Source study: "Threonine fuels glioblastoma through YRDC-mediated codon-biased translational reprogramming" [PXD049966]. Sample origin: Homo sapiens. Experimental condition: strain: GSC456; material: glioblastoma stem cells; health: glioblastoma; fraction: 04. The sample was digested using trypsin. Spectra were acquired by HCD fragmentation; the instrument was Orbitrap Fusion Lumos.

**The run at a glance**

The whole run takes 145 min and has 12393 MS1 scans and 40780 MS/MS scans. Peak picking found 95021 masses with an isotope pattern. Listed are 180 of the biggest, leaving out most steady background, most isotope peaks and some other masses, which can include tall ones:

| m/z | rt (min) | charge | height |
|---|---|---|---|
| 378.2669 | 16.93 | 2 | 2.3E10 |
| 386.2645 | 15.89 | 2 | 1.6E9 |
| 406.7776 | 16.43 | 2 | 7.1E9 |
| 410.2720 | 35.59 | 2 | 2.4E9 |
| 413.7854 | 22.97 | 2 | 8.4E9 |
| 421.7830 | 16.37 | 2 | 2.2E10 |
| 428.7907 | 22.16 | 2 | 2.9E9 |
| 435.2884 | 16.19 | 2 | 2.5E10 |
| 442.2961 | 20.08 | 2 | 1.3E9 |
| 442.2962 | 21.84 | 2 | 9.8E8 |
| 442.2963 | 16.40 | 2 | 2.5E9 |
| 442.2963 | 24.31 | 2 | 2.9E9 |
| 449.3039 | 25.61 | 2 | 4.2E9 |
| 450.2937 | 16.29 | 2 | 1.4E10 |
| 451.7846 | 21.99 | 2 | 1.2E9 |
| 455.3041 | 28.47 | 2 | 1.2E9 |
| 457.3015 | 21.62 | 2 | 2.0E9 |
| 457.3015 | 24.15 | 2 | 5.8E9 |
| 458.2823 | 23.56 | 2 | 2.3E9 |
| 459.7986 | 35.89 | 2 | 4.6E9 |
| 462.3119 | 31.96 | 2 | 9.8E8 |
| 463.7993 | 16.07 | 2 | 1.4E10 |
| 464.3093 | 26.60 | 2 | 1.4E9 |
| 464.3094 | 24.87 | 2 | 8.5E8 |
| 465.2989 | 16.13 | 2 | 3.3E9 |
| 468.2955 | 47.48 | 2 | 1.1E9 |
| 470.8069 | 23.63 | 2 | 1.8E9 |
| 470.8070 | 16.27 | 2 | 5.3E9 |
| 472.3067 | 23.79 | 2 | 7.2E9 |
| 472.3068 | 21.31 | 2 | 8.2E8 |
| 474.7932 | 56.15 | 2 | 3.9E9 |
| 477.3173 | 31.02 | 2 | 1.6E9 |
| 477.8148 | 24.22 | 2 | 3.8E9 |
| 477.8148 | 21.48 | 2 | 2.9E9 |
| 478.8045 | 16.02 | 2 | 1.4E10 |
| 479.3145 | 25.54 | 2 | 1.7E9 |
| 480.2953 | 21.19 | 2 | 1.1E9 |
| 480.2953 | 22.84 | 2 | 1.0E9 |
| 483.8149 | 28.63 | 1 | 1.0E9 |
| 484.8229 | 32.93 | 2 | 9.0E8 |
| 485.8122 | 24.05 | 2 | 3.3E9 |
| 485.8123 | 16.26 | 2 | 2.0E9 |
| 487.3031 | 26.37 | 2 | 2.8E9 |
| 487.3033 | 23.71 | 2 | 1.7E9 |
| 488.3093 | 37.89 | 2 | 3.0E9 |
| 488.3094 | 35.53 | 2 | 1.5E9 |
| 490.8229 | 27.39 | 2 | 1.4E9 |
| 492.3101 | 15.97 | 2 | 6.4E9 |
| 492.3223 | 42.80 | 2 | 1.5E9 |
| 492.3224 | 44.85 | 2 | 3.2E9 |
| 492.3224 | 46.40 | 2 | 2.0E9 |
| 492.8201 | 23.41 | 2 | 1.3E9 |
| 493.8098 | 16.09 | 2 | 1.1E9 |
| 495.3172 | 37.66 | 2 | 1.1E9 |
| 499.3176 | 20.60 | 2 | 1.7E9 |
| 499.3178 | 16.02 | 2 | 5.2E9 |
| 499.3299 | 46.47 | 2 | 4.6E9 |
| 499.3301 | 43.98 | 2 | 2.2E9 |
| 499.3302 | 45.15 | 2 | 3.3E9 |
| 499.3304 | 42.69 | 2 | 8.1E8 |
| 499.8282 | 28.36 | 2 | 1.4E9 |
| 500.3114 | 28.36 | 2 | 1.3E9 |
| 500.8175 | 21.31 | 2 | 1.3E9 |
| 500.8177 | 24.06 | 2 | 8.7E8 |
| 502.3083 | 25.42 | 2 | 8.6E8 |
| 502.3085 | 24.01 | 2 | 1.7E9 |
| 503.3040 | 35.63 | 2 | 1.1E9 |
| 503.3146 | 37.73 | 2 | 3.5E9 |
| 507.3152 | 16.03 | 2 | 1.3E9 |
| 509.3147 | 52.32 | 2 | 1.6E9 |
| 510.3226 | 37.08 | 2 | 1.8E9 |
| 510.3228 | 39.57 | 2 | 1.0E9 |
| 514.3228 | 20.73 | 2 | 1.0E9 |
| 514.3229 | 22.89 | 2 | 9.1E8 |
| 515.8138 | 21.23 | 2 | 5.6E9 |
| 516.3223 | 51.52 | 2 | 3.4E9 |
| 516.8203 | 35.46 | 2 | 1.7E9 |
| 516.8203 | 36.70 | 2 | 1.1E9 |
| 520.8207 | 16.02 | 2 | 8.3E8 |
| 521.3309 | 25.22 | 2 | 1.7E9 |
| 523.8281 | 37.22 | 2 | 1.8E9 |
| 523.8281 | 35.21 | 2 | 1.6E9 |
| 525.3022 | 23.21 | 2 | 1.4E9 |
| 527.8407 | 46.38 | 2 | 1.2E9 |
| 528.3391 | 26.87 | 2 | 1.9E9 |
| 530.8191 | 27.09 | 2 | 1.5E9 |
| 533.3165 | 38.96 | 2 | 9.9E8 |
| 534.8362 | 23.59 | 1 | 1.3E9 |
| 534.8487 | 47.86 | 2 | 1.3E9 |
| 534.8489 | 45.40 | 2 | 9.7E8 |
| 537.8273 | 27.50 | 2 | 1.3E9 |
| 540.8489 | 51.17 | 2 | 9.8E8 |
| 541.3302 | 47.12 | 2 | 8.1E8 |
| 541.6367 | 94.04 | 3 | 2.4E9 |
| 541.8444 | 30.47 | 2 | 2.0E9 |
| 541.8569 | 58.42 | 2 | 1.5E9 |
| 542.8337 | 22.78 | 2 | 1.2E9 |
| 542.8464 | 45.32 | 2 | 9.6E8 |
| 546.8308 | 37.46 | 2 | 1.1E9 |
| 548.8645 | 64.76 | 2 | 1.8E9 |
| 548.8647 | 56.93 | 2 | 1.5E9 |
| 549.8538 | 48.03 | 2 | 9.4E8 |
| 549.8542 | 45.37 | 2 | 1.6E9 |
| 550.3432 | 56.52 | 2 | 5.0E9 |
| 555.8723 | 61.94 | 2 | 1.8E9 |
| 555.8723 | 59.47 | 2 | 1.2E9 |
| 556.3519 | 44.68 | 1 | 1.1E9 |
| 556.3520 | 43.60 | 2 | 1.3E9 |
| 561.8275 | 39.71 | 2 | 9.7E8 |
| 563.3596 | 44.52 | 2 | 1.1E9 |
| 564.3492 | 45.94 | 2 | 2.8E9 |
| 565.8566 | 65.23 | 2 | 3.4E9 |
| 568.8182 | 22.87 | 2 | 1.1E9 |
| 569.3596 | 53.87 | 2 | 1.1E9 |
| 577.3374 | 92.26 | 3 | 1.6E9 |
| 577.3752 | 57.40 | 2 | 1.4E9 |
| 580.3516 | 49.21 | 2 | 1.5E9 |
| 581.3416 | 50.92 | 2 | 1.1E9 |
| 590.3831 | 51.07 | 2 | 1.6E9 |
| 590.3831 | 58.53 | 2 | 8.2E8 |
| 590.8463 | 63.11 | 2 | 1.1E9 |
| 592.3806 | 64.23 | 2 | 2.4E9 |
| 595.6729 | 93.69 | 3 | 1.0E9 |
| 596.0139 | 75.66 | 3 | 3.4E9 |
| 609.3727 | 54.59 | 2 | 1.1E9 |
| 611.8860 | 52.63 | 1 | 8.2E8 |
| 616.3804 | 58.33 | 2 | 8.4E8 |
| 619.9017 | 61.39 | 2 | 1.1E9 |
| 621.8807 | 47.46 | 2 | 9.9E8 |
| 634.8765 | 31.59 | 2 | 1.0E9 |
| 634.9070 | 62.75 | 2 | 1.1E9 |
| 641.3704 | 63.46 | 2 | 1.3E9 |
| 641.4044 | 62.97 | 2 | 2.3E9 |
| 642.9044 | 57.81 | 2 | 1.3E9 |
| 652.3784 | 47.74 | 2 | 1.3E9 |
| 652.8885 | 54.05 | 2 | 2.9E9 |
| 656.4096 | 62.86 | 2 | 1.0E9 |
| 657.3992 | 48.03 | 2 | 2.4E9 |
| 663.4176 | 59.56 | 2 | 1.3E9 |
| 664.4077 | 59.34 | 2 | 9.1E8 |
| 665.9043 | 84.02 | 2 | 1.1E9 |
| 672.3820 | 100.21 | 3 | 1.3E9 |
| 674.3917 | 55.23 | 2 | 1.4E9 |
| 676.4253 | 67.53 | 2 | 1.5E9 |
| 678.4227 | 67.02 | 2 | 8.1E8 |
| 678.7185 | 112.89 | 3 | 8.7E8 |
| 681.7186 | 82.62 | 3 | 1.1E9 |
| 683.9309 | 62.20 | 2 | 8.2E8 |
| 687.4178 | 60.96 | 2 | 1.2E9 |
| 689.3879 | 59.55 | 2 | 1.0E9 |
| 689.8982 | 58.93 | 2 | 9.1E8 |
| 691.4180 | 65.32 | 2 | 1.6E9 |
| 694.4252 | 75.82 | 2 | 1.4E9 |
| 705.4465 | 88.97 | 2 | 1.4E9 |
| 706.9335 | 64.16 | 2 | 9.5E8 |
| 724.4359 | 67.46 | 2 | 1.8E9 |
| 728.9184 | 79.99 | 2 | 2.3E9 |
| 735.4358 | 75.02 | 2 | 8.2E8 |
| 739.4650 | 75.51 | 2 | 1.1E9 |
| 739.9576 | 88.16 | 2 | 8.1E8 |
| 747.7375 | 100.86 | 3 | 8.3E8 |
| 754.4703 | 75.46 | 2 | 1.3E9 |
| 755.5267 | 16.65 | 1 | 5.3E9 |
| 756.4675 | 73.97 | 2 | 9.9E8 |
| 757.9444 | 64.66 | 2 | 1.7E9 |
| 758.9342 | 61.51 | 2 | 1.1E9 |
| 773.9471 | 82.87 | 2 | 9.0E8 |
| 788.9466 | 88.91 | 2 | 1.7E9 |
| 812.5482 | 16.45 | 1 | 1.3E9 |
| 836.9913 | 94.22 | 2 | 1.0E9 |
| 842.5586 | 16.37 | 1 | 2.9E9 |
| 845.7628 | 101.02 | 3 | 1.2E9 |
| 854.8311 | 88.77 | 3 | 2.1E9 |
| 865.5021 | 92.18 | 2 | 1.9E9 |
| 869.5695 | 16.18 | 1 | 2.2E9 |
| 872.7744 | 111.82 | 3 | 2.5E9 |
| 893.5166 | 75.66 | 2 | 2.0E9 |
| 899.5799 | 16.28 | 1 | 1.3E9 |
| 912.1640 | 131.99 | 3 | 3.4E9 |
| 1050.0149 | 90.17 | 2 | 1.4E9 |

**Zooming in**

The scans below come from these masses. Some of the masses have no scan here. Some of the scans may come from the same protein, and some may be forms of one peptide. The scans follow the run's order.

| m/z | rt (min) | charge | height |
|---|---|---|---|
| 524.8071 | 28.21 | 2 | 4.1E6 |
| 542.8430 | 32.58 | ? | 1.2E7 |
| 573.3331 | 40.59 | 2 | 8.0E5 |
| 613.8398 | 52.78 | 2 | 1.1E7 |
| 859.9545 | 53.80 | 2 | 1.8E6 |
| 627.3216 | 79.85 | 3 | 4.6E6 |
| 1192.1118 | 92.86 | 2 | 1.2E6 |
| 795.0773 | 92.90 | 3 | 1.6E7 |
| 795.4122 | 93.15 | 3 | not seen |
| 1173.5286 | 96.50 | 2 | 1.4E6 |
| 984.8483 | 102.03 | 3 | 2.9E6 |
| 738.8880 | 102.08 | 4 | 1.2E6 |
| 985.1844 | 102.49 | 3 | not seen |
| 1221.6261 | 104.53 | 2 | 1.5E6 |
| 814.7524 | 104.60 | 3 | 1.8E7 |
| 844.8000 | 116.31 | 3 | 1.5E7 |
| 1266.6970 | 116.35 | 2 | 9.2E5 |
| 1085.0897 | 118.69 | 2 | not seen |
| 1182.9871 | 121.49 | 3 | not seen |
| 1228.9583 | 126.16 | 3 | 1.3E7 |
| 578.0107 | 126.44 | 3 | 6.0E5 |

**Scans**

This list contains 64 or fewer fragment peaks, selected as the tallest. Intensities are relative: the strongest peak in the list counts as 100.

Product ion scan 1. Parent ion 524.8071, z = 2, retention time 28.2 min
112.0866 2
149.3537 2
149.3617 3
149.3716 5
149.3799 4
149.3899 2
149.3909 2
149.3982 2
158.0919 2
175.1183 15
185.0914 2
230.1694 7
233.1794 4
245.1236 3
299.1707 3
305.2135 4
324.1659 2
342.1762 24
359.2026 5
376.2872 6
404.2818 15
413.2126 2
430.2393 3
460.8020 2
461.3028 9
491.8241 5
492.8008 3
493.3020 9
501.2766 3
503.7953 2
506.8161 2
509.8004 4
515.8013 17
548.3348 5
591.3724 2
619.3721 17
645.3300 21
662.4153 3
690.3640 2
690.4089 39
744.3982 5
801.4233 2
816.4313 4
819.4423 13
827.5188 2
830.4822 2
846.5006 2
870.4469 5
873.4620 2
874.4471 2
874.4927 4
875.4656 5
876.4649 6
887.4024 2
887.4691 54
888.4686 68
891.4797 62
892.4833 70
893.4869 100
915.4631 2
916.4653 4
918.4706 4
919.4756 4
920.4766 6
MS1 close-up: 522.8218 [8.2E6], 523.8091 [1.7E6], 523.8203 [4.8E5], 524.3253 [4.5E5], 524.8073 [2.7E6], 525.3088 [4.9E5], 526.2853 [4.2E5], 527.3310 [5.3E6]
Assignment: [TMTpro]-VGSAAPSR (99%)
Marked peaks:
690.4089 b5
342.1762 y3-NH3
645.3300 y7
619.3721 b4
515.8013 prec-H2O++
175.1183 y1
404.2818 b1
461.3028 b2
376.2872 a1
359.2026 y3
548.3348 b3
874.4927 b7
305.2135 cleaved tag
430.2393 y4
245.1236 y2-NH3
501.2766 y5
662.4153 a5
158.0919 y1-NH3
413.2126 y4-NH3
112.0866 immonium R-NH3
591.3724 a4
846.5006 a7

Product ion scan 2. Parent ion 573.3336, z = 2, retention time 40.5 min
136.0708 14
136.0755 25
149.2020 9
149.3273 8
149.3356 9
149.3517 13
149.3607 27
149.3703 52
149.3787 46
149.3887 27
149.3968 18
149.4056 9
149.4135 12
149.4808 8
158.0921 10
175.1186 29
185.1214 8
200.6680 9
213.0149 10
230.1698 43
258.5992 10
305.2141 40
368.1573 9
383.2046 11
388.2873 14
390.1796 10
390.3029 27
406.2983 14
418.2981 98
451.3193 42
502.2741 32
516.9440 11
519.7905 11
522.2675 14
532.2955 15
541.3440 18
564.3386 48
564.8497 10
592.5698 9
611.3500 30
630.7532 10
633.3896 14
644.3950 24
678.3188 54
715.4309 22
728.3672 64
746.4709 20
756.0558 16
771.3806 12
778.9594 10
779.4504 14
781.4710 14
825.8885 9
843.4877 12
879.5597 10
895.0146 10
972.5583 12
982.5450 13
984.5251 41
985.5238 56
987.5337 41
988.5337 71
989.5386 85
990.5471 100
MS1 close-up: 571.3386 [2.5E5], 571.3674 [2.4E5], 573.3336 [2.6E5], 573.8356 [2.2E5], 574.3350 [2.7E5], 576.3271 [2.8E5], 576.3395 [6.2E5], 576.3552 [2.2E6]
Assignment: [TMTpro]-LPEAQQR (85%)
Marked peaks:
418.2981 b1
728.3672 y6
305.2141 cleaved tag
502.2741 y4
175.1186 y1
390.3029 a1
644.3950 b3
715.4309 b4
843.4877 b5
158.0921 y1-NH3

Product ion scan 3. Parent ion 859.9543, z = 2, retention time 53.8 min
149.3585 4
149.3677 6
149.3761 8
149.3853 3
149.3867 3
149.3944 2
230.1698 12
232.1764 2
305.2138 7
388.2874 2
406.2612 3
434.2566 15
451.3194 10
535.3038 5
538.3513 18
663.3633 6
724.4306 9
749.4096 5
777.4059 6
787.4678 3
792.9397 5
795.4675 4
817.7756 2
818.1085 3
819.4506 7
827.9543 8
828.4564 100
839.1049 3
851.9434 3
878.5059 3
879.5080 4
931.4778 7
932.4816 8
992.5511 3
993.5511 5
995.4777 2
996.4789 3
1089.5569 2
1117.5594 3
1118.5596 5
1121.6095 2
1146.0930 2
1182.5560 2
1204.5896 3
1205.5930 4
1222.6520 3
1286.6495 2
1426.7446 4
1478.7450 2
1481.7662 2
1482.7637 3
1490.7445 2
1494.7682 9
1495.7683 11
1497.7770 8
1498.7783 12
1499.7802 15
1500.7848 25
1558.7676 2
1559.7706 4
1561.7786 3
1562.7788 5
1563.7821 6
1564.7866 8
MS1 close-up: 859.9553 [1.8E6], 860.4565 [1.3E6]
Assignment: [TMTpro]-ETQNM[Oxidation]AWSK[TMTpro] (99%)
Marked peaks:
538.3513 y2
434.2566 b1
451.3194 y1
724.4306 y3
827.9543 prec-CH4SO++
931.4778 b6-CH4SO
305.2138 cleaved tag
777.4059 b4
663.3633 b3
535.3038 b2
749.4096 a4
795.4675 y4
1205.5930 b8-CH4SO 13C
1117.5594 b7-CH4SO
1204.5896 b8-CH4SO
878.5059 y5-CH4SO
406.2612 a1
992.5511 y6-CH4SO
995.4777 b6

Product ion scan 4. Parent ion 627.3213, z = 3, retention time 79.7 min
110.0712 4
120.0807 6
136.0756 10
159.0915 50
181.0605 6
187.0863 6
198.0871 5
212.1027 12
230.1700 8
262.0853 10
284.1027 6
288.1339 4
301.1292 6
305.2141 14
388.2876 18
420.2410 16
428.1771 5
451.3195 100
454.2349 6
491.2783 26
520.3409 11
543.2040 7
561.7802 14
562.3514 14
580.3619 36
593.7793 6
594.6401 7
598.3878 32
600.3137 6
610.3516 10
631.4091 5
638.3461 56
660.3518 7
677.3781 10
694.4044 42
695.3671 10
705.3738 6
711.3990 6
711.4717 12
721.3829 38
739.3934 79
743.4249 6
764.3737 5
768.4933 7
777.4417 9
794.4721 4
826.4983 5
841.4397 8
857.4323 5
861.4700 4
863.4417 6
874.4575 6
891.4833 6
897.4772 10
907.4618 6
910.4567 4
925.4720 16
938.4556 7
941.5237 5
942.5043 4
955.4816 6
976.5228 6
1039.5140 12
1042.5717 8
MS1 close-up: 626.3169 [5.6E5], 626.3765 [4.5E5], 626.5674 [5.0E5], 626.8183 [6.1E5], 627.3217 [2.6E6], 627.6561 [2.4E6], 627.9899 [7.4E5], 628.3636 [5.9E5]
Assignment: [TMTpro]-DAFTWNM[Oxidation]NEK[TMTpro] (99%)
Marked peaks:
451.3195 y1
739.3934 b4
638.3461 b3
159.0915 immonium W
694.4044 y3
721.3829 b4-H2O
580.3619 y2
491.2783 b2
420.2410 b1
925.4720 b5
305.2141 cleaved tag
562.3514 y2-H2O
1039.5140 b6
262.0853 int NM[Oxidation]
897.4772 a5
610.3516 a3
677.3781 y3-NH3
777.4417 y4-CH4SO
841.4397 y4
938.4556 y5-NH3
891.4833 y5-CH4SO
955.4816 y5
907.4618 b5-H2O
301.1292 int WN
711.3990 a4
120.0807 immonium F
288.1339 int TW

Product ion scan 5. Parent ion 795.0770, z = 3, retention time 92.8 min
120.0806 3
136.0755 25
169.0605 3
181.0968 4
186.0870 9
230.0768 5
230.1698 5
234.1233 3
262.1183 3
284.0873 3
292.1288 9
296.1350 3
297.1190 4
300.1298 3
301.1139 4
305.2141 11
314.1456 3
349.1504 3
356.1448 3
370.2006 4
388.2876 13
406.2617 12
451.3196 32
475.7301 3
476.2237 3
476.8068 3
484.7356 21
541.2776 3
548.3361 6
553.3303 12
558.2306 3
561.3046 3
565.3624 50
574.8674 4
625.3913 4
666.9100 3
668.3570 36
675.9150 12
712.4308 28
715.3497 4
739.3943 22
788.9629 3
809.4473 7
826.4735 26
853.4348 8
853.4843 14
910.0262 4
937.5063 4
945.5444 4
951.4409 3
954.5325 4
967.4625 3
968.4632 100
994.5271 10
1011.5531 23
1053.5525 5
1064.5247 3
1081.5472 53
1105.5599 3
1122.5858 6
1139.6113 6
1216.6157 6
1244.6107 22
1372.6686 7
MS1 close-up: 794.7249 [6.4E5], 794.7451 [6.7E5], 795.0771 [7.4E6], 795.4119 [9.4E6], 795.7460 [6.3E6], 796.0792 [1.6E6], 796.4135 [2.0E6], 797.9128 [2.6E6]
Assignment: [TMTpro]-TFDANDLYQGQNFNK[TMTpro] (99%)
Marked peaks:
968.4632 b6
1081.5472 b7
565.3624 y2
668.3570 b3
451.3196 y1
712.4308 y3
826.4735 y4
136.0755 immonium Y
1011.5531 y6
1244.6107 b8
739.3943 b4
406.2617 b1
553.3303 b2
305.2141 cleaved tag
994.5271 y6-NH3
292.1288 int YQ
186.0870 int AN
853.4348 b5
809.4473 y4-NH3
1372.6686 b9
1122.5858 y7-NH3
1139.6113 y7
1216.6157 a8
548.3361 y2-NH3
230.0768 int ND
1053.5525 a7
301.1139 int DAN
937.5063 y5-NH3
954.5325 y5
951.4409 b6-NH3
1064.5247 b7-NH3
262.1183 int NF
120.0806 immonium F
314.1456 int QGQ
234.1233 int NF-CO
349.1504 int YQG
300.1298 int GQN

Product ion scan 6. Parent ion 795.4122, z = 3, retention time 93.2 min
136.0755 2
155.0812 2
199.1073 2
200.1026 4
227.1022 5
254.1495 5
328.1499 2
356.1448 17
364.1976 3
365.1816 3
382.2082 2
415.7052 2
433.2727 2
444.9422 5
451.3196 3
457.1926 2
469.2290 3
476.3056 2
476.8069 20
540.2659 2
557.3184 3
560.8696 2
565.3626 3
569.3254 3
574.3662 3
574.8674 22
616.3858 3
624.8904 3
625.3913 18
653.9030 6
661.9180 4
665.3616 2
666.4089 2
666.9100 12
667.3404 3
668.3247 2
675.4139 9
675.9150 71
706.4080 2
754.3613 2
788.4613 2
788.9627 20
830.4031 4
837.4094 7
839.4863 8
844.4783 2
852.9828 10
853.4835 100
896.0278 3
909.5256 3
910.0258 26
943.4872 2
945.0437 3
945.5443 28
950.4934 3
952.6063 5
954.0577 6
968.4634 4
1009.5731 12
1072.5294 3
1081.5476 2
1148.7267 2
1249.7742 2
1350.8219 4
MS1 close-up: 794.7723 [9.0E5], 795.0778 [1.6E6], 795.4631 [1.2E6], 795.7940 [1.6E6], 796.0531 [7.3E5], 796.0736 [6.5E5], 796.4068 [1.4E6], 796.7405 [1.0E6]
Assignment: [TMTpro]-TFDANDLYQGQNFNK[TMTpro] selected as M+1 (55%)
Marked peaks:
968.4634 b6
451.3196 y1
565.3626 y2
1081.5476 b7
136.0755 immonium Y

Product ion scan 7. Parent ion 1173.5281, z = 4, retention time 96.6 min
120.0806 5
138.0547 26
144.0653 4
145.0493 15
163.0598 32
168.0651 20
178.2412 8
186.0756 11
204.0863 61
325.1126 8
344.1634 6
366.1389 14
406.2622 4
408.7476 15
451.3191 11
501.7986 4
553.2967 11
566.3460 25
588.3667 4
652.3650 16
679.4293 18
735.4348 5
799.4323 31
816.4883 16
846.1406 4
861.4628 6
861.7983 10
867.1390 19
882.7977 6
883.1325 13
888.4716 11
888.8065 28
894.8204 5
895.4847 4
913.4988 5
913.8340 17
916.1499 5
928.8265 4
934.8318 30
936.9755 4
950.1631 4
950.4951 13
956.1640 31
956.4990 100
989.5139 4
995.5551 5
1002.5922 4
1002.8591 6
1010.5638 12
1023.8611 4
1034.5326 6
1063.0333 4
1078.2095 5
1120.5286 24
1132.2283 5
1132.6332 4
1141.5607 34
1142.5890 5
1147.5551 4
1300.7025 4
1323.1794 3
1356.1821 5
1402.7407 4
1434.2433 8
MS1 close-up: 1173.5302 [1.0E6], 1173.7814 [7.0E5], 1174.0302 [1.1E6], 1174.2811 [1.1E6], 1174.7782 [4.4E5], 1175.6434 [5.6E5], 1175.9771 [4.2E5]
Assignment: unidentified

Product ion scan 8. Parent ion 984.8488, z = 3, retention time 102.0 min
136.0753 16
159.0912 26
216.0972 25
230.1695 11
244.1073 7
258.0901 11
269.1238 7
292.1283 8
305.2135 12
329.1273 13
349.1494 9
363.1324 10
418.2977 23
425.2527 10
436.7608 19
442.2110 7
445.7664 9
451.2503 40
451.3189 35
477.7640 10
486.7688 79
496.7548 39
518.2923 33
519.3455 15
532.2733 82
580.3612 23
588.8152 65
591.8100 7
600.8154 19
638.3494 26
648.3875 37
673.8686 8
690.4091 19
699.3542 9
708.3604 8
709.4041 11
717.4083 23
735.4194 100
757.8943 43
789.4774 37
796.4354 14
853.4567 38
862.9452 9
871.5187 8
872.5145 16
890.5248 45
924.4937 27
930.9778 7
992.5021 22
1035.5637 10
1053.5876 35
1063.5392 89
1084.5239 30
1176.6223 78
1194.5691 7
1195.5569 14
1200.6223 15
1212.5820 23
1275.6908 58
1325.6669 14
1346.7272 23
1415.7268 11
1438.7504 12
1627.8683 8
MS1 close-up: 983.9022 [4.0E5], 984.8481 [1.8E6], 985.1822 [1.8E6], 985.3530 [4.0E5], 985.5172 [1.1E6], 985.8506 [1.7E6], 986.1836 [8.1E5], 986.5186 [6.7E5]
Assignment: [TMTpro]-TLGNVTYM[Oxidation]SQVLIQC[Carbamidomethyl]AGSEEK[TMTpro] (98%)
Marked peaks:
890.5248 b6
853.4567 y5
789.4774 b5
1053.5876 b7
451.3189 y1
1084.5239 y7
924.4937 y6
216.0972 int AGS
580.3612 y2
1212.5820 y8
690.4091 b4
136.0753 immonium Y
872.5145 b6-H2O
519.3455 b2
1200.6223 b8
796.4354 y4
1325.6669 y9
1195.5569 y8-NH3
305.2135 cleaved tag
1438.7504 y10
709.4041 y3
363.1324 int M[Oxidation]SQ
1627.8683 b12
1194.5691 y8-H2O

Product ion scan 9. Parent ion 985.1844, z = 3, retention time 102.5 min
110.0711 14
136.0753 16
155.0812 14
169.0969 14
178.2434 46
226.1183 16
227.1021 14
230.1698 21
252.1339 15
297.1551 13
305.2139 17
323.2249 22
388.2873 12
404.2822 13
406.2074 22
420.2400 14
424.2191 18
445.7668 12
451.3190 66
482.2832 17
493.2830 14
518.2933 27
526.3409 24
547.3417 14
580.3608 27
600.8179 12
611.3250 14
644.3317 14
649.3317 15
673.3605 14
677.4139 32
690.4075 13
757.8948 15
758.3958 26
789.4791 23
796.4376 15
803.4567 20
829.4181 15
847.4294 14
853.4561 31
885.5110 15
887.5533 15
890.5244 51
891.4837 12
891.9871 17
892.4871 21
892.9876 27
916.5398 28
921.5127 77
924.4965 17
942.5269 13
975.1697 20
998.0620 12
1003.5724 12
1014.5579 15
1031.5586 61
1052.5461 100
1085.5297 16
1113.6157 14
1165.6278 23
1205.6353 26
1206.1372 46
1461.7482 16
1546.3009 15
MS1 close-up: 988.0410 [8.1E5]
Assignment: [TMTpro]-TLGNVTYM[Oxidation]SQVLIQC[Carbamidomethyl]AGSEEK[TMTpro] selected as M+1 (90%)
Marked peaks:
451.3190 y1
890.5244 b6
853.4561 y5
580.3608 y2
789.4791 b5
305.2139 cleaved tag
924.4965 y6
136.0753 immonium Y
796.4376 y4
690.4075 b4

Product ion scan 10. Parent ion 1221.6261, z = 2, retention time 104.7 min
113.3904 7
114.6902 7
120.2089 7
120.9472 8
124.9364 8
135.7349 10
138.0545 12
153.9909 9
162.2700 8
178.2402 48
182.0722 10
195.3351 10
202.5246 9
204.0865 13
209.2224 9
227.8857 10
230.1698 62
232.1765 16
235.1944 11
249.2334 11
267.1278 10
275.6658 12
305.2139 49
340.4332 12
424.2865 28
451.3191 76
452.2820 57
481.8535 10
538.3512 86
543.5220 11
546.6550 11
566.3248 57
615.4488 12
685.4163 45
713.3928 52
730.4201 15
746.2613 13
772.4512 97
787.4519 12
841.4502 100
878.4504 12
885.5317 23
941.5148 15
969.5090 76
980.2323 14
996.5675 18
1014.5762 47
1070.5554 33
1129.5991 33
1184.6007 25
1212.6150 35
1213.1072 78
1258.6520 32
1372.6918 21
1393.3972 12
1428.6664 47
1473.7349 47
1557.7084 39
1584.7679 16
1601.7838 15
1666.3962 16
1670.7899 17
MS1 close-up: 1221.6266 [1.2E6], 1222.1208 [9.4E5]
Assignment: [TMTpro]-FNFQQTNEDELSFSK[TMTpro] (99%)
Marked peaks:
841.4502 b4
772.4512 y4
538.3512 y2
1213.1072 prec-NH3++
451.3191 y1
969.5090 b5
452.2820 b1
566.3248 b2
713.3928 b3
305.2139 cleaved tag
1428.6664 b9
1473.7349 y10
1014.5762 y6
685.4163 y3
1557.7084 b10
1212.6150 prec-H2O++
1129.5991 y7
1070.5554 b6
1258.6520 y8
424.2865 a1
1184.6007 b7
885.5317 y5
1372.6918 y9
996.5675 y6-H2O
1670.7899 b11
1584.7679 y11-NH3
1601.7838 y11
941.5148 a5

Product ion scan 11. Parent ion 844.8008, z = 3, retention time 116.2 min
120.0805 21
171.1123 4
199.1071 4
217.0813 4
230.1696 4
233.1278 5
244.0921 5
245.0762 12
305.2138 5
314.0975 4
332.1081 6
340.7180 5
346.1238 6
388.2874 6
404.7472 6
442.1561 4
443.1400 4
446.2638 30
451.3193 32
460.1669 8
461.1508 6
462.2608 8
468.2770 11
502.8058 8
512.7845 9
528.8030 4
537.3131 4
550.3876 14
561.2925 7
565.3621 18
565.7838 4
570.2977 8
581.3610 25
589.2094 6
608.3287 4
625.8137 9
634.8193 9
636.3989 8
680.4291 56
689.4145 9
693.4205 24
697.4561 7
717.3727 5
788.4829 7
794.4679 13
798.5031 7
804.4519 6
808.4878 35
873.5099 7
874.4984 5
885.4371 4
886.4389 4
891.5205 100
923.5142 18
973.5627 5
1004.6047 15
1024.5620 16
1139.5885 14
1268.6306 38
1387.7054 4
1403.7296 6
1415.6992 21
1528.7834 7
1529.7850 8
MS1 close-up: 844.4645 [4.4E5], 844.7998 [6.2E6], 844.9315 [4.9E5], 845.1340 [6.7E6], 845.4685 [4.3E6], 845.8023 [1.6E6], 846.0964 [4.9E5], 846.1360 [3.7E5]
Assignment: [TMTpro]-YLVQDTDEFILPTGANK[TMTpro] (99%)
Marked peaks:
891.5205 y6
680.4291 b3
1268.6306 b8
808.4878 b4
451.3193 y1
446.2638 y6++
581.3610 b2
693.4205 y4
1415.6992 b9
120.0805 immonium F
923.5142 b5
565.3621 y2
1024.5620 b6
1004.6047 y7
1139.5885 b7
794.4679 y5
245.0762 int DE
468.2770 b1
636.3989 y3
1529.7850 b10 13C
502.8058 y7++
460.1669 int QDTD
1528.7834 b10
873.5099 y6-H2O
461.1508 int DTDE
332.1081 int DTD
346.1238 int TDE
244.0921 int QD
874.4984 y6-NH3
305.2138 cleaved tag
171.1123 int PT-CO
1387.7054 a9
199.1071 int PT
217.0813 int DT
314.0975 int DTD-H2O

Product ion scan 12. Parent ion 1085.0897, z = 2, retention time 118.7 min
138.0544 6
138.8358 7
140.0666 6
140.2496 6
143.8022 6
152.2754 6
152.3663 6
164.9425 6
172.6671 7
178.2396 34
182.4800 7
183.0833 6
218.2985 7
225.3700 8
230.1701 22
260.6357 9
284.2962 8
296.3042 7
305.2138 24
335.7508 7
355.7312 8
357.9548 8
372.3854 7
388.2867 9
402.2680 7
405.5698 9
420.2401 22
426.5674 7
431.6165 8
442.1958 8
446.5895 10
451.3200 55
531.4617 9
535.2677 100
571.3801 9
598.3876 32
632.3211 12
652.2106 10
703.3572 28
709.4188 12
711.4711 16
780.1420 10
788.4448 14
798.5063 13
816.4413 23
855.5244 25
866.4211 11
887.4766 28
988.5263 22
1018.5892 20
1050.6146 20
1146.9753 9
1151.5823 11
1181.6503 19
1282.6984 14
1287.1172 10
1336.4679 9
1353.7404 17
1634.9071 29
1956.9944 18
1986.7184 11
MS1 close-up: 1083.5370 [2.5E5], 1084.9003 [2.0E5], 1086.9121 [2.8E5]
Assignment: [TMTpro]-DDPALATYYGSLFK[TMTpro] (99%)
Marked peaks:
535.2677 b2
451.3200 y1
598.3876 y2
1634.9071 y12
703.3572 b4
887.4766 b6
855.5244 y5
305.2138 cleaved tag
816.4413 b5
988.5263 b7
420.2401 b1
1018.5892 y6
1181.6503 y7
1353.7404 y9
711.4711 y3
788.4448 a5
1282.6984 y8
798.5063 y4
632.3211 b3
1151.5823 b8

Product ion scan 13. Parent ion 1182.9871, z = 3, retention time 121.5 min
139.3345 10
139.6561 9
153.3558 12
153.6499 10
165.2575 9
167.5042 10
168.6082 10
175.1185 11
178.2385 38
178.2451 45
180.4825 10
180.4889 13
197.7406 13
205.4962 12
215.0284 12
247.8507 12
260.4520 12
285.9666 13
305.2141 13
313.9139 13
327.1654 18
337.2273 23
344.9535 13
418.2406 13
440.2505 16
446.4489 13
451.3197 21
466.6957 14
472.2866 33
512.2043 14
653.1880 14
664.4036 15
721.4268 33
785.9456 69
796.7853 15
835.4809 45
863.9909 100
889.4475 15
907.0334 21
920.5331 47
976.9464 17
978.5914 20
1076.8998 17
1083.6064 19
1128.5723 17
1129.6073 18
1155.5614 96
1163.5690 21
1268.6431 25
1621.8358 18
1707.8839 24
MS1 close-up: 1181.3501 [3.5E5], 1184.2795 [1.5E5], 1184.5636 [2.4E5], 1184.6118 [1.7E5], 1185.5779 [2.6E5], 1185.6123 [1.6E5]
Assignment: [TMTpro]-RPLSASLGQLNEVGLPSAAILPDEGAVDLPSR (90%)
Marked peaks:
863.9909 b14++
1155.5614 y11
785.9456 b12++
920.5331 b15++
835.4809 b13++
721.4268 b11++
472.2866 y4
1268.6431 y12
1707.8839 y17
1083.6064 b19++
327.1654 int PSAA
440.2505 int PSAAI
664.4036 b10++
305.2141 cleaved tag
175.1185 y1

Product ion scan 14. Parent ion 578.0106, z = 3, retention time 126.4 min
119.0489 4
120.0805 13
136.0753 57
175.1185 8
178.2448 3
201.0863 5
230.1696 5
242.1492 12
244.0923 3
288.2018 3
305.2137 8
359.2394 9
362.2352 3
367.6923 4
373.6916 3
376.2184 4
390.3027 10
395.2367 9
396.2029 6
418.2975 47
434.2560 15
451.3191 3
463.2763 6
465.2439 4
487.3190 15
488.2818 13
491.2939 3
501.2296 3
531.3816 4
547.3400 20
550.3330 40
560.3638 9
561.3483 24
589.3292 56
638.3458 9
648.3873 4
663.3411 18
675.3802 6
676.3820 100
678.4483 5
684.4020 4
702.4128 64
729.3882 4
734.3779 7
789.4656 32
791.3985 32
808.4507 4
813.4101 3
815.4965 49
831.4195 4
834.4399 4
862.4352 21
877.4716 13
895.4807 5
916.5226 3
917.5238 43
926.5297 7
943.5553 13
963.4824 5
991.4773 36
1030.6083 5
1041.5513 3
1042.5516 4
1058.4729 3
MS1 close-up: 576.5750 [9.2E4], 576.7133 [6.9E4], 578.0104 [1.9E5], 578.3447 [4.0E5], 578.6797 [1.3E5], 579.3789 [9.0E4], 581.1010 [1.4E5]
Assignment: [TMTpro]-ELELQILTEAIR (99%)
Marked peaks:
676.3820 b3
702.4128 y6
589.3292 y5
815.4965 y7
917.5238 b5
789.4656 b4
547.3400 b2
434.2560 b1
488.2818 y4
943.5553 y8
242.1492 int LQ
359.2394 y3
305.2137 cleaved tag
175.1185 y1
926.5297 y8-NH3
463.2763 y8-H2O++
201.0863 int EA
1030.6083 b6
648.3873 a3
684.4020 y6-H2O
288.2018 y2

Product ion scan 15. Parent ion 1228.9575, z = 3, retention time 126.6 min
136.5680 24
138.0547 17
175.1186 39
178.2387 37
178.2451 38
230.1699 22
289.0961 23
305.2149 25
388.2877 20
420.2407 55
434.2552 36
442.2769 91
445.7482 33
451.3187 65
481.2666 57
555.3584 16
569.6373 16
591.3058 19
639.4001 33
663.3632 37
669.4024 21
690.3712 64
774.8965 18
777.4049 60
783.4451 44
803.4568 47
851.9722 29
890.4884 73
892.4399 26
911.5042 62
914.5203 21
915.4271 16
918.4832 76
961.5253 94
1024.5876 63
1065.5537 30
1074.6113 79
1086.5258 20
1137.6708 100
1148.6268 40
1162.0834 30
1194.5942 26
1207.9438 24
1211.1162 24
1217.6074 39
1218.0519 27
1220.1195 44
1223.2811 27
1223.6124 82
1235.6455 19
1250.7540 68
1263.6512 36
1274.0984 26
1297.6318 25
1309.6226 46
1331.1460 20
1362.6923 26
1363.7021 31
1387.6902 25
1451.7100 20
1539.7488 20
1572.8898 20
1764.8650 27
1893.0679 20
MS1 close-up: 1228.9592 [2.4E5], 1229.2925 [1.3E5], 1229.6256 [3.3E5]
Assignment: no peptide assigned
Seems to contain ions of: [TMTpro]-ETGANLAIC[Carbamidomethyl]QWGFDDEANHLLLQNNLPAVR, 3+, precursor 1228.62. Ions: y1 175.1186, y4 442.2769, y5 555.3584, b4 663.3632, y6 669.4024, b5 777.4049, y7 783.4451, b6 890.4884, y8 911.5042, b7 961.5253, y9 1024.5876, b8 1074.6113, y10 1137.6708, y11 1250.7540, b10 1362.6923, y14 1572.8898

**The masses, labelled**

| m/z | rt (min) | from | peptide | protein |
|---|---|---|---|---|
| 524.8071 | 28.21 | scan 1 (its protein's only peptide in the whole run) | [TMTpro]-VGSAAPSR | FAM8A1 (rests on one peptide) |
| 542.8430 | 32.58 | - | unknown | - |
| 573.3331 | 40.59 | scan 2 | [TMTpro]-LPEAQQR | ARHGEF7 |
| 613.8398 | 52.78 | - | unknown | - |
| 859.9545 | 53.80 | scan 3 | [TMTpro]-ETQNM[Oxidation]AWSK[TMTpro] | TIMM23B (or a close relative) |
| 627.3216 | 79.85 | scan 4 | [TMTpro]-DAFTWNM[Oxidation]NEK[TMTpro] | SMARCB1 |
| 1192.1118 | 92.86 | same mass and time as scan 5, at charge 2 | [TMTpro]-TFDANDLYQGQNFNK[TMTpro] | ARHGEF7 |
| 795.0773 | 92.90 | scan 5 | [TMTpro]-TFDANDLYQGQNFNK[TMTpro] | ARHGEF7 |
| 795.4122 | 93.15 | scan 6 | [TMTpro]-TFDANDLYQGQNFNK[TMTpro] selected as M+1 (uncertain) | ARHGEF7, if the peptide is right |
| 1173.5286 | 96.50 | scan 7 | unknown | - |
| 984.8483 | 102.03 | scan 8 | [TMTpro]-TLGNVTYM[Oxidation]SQVLIQC[Carbamidomethyl]AGSEEK[TMTpro] | ARHGEF7 |
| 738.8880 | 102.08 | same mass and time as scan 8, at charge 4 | [TMTpro]-TLGNVTYM[Oxidation]SQVLIQC[Carbamidomethyl]AGSEEK[TMTpro] | ARHGEF7 |
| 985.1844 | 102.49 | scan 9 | [TMTpro]-TLGNVTYM[Oxidation]SQVLIQC[Carbamidomethyl]AGSEEK[TMTpro] selected as M+1 | ARHGEF7 |
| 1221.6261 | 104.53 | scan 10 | [TMTpro]-FNFQQTNEDELSFSK[TMTpro] | ARHGEF7 |
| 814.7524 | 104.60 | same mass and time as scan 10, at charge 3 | [TMTpro]-FNFQQTNEDELSFSK[TMTpro] | ARHGEF7 |
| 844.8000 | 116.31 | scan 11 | [TMTpro]-YLVQDTDEFILPTGANK[TMTpro] | TIMM23B (or a close relative) |
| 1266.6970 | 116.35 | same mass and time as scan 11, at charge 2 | [TMTpro]-YLVQDTDEFILPTGANK[TMTpro] | TIMM23B (or a close relative) |
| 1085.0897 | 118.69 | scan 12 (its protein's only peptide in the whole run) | [TMTpro]-DDPALATYYGSLFK[TMTpro] | RIOX2 (rests on one peptide) |
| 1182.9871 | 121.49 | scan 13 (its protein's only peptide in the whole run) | [TMTpro]-RPLSASLGQLNEVGLPSAAILPDEGAVDLPSR | RC3H1 (rests on one peptide) |
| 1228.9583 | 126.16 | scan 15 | unknown | - |
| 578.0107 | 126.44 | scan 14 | [TMTpro]-ELELQILTEAIR | ARHGEF7 |

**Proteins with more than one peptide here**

- Scans 2, 5, 8, 9, 10 and 14: 5 peptides of Rho guanine nucleotide exchange factor 7 (ARHGEF7, Q14155). These scans cover residues 106-120, 193-207, 339-345, 456-467 and 476-496 of its 803 residues. Scan 6 may belong here too.
- Scans 3 and 11: 2 peptides of Mitochondrial import inner membrane translocase subunit Tim23B (TIMM23B, Q5SRD1). These scans cover residues 52-68 and 102-110 of its 188 residues. Each could also come from a close relative.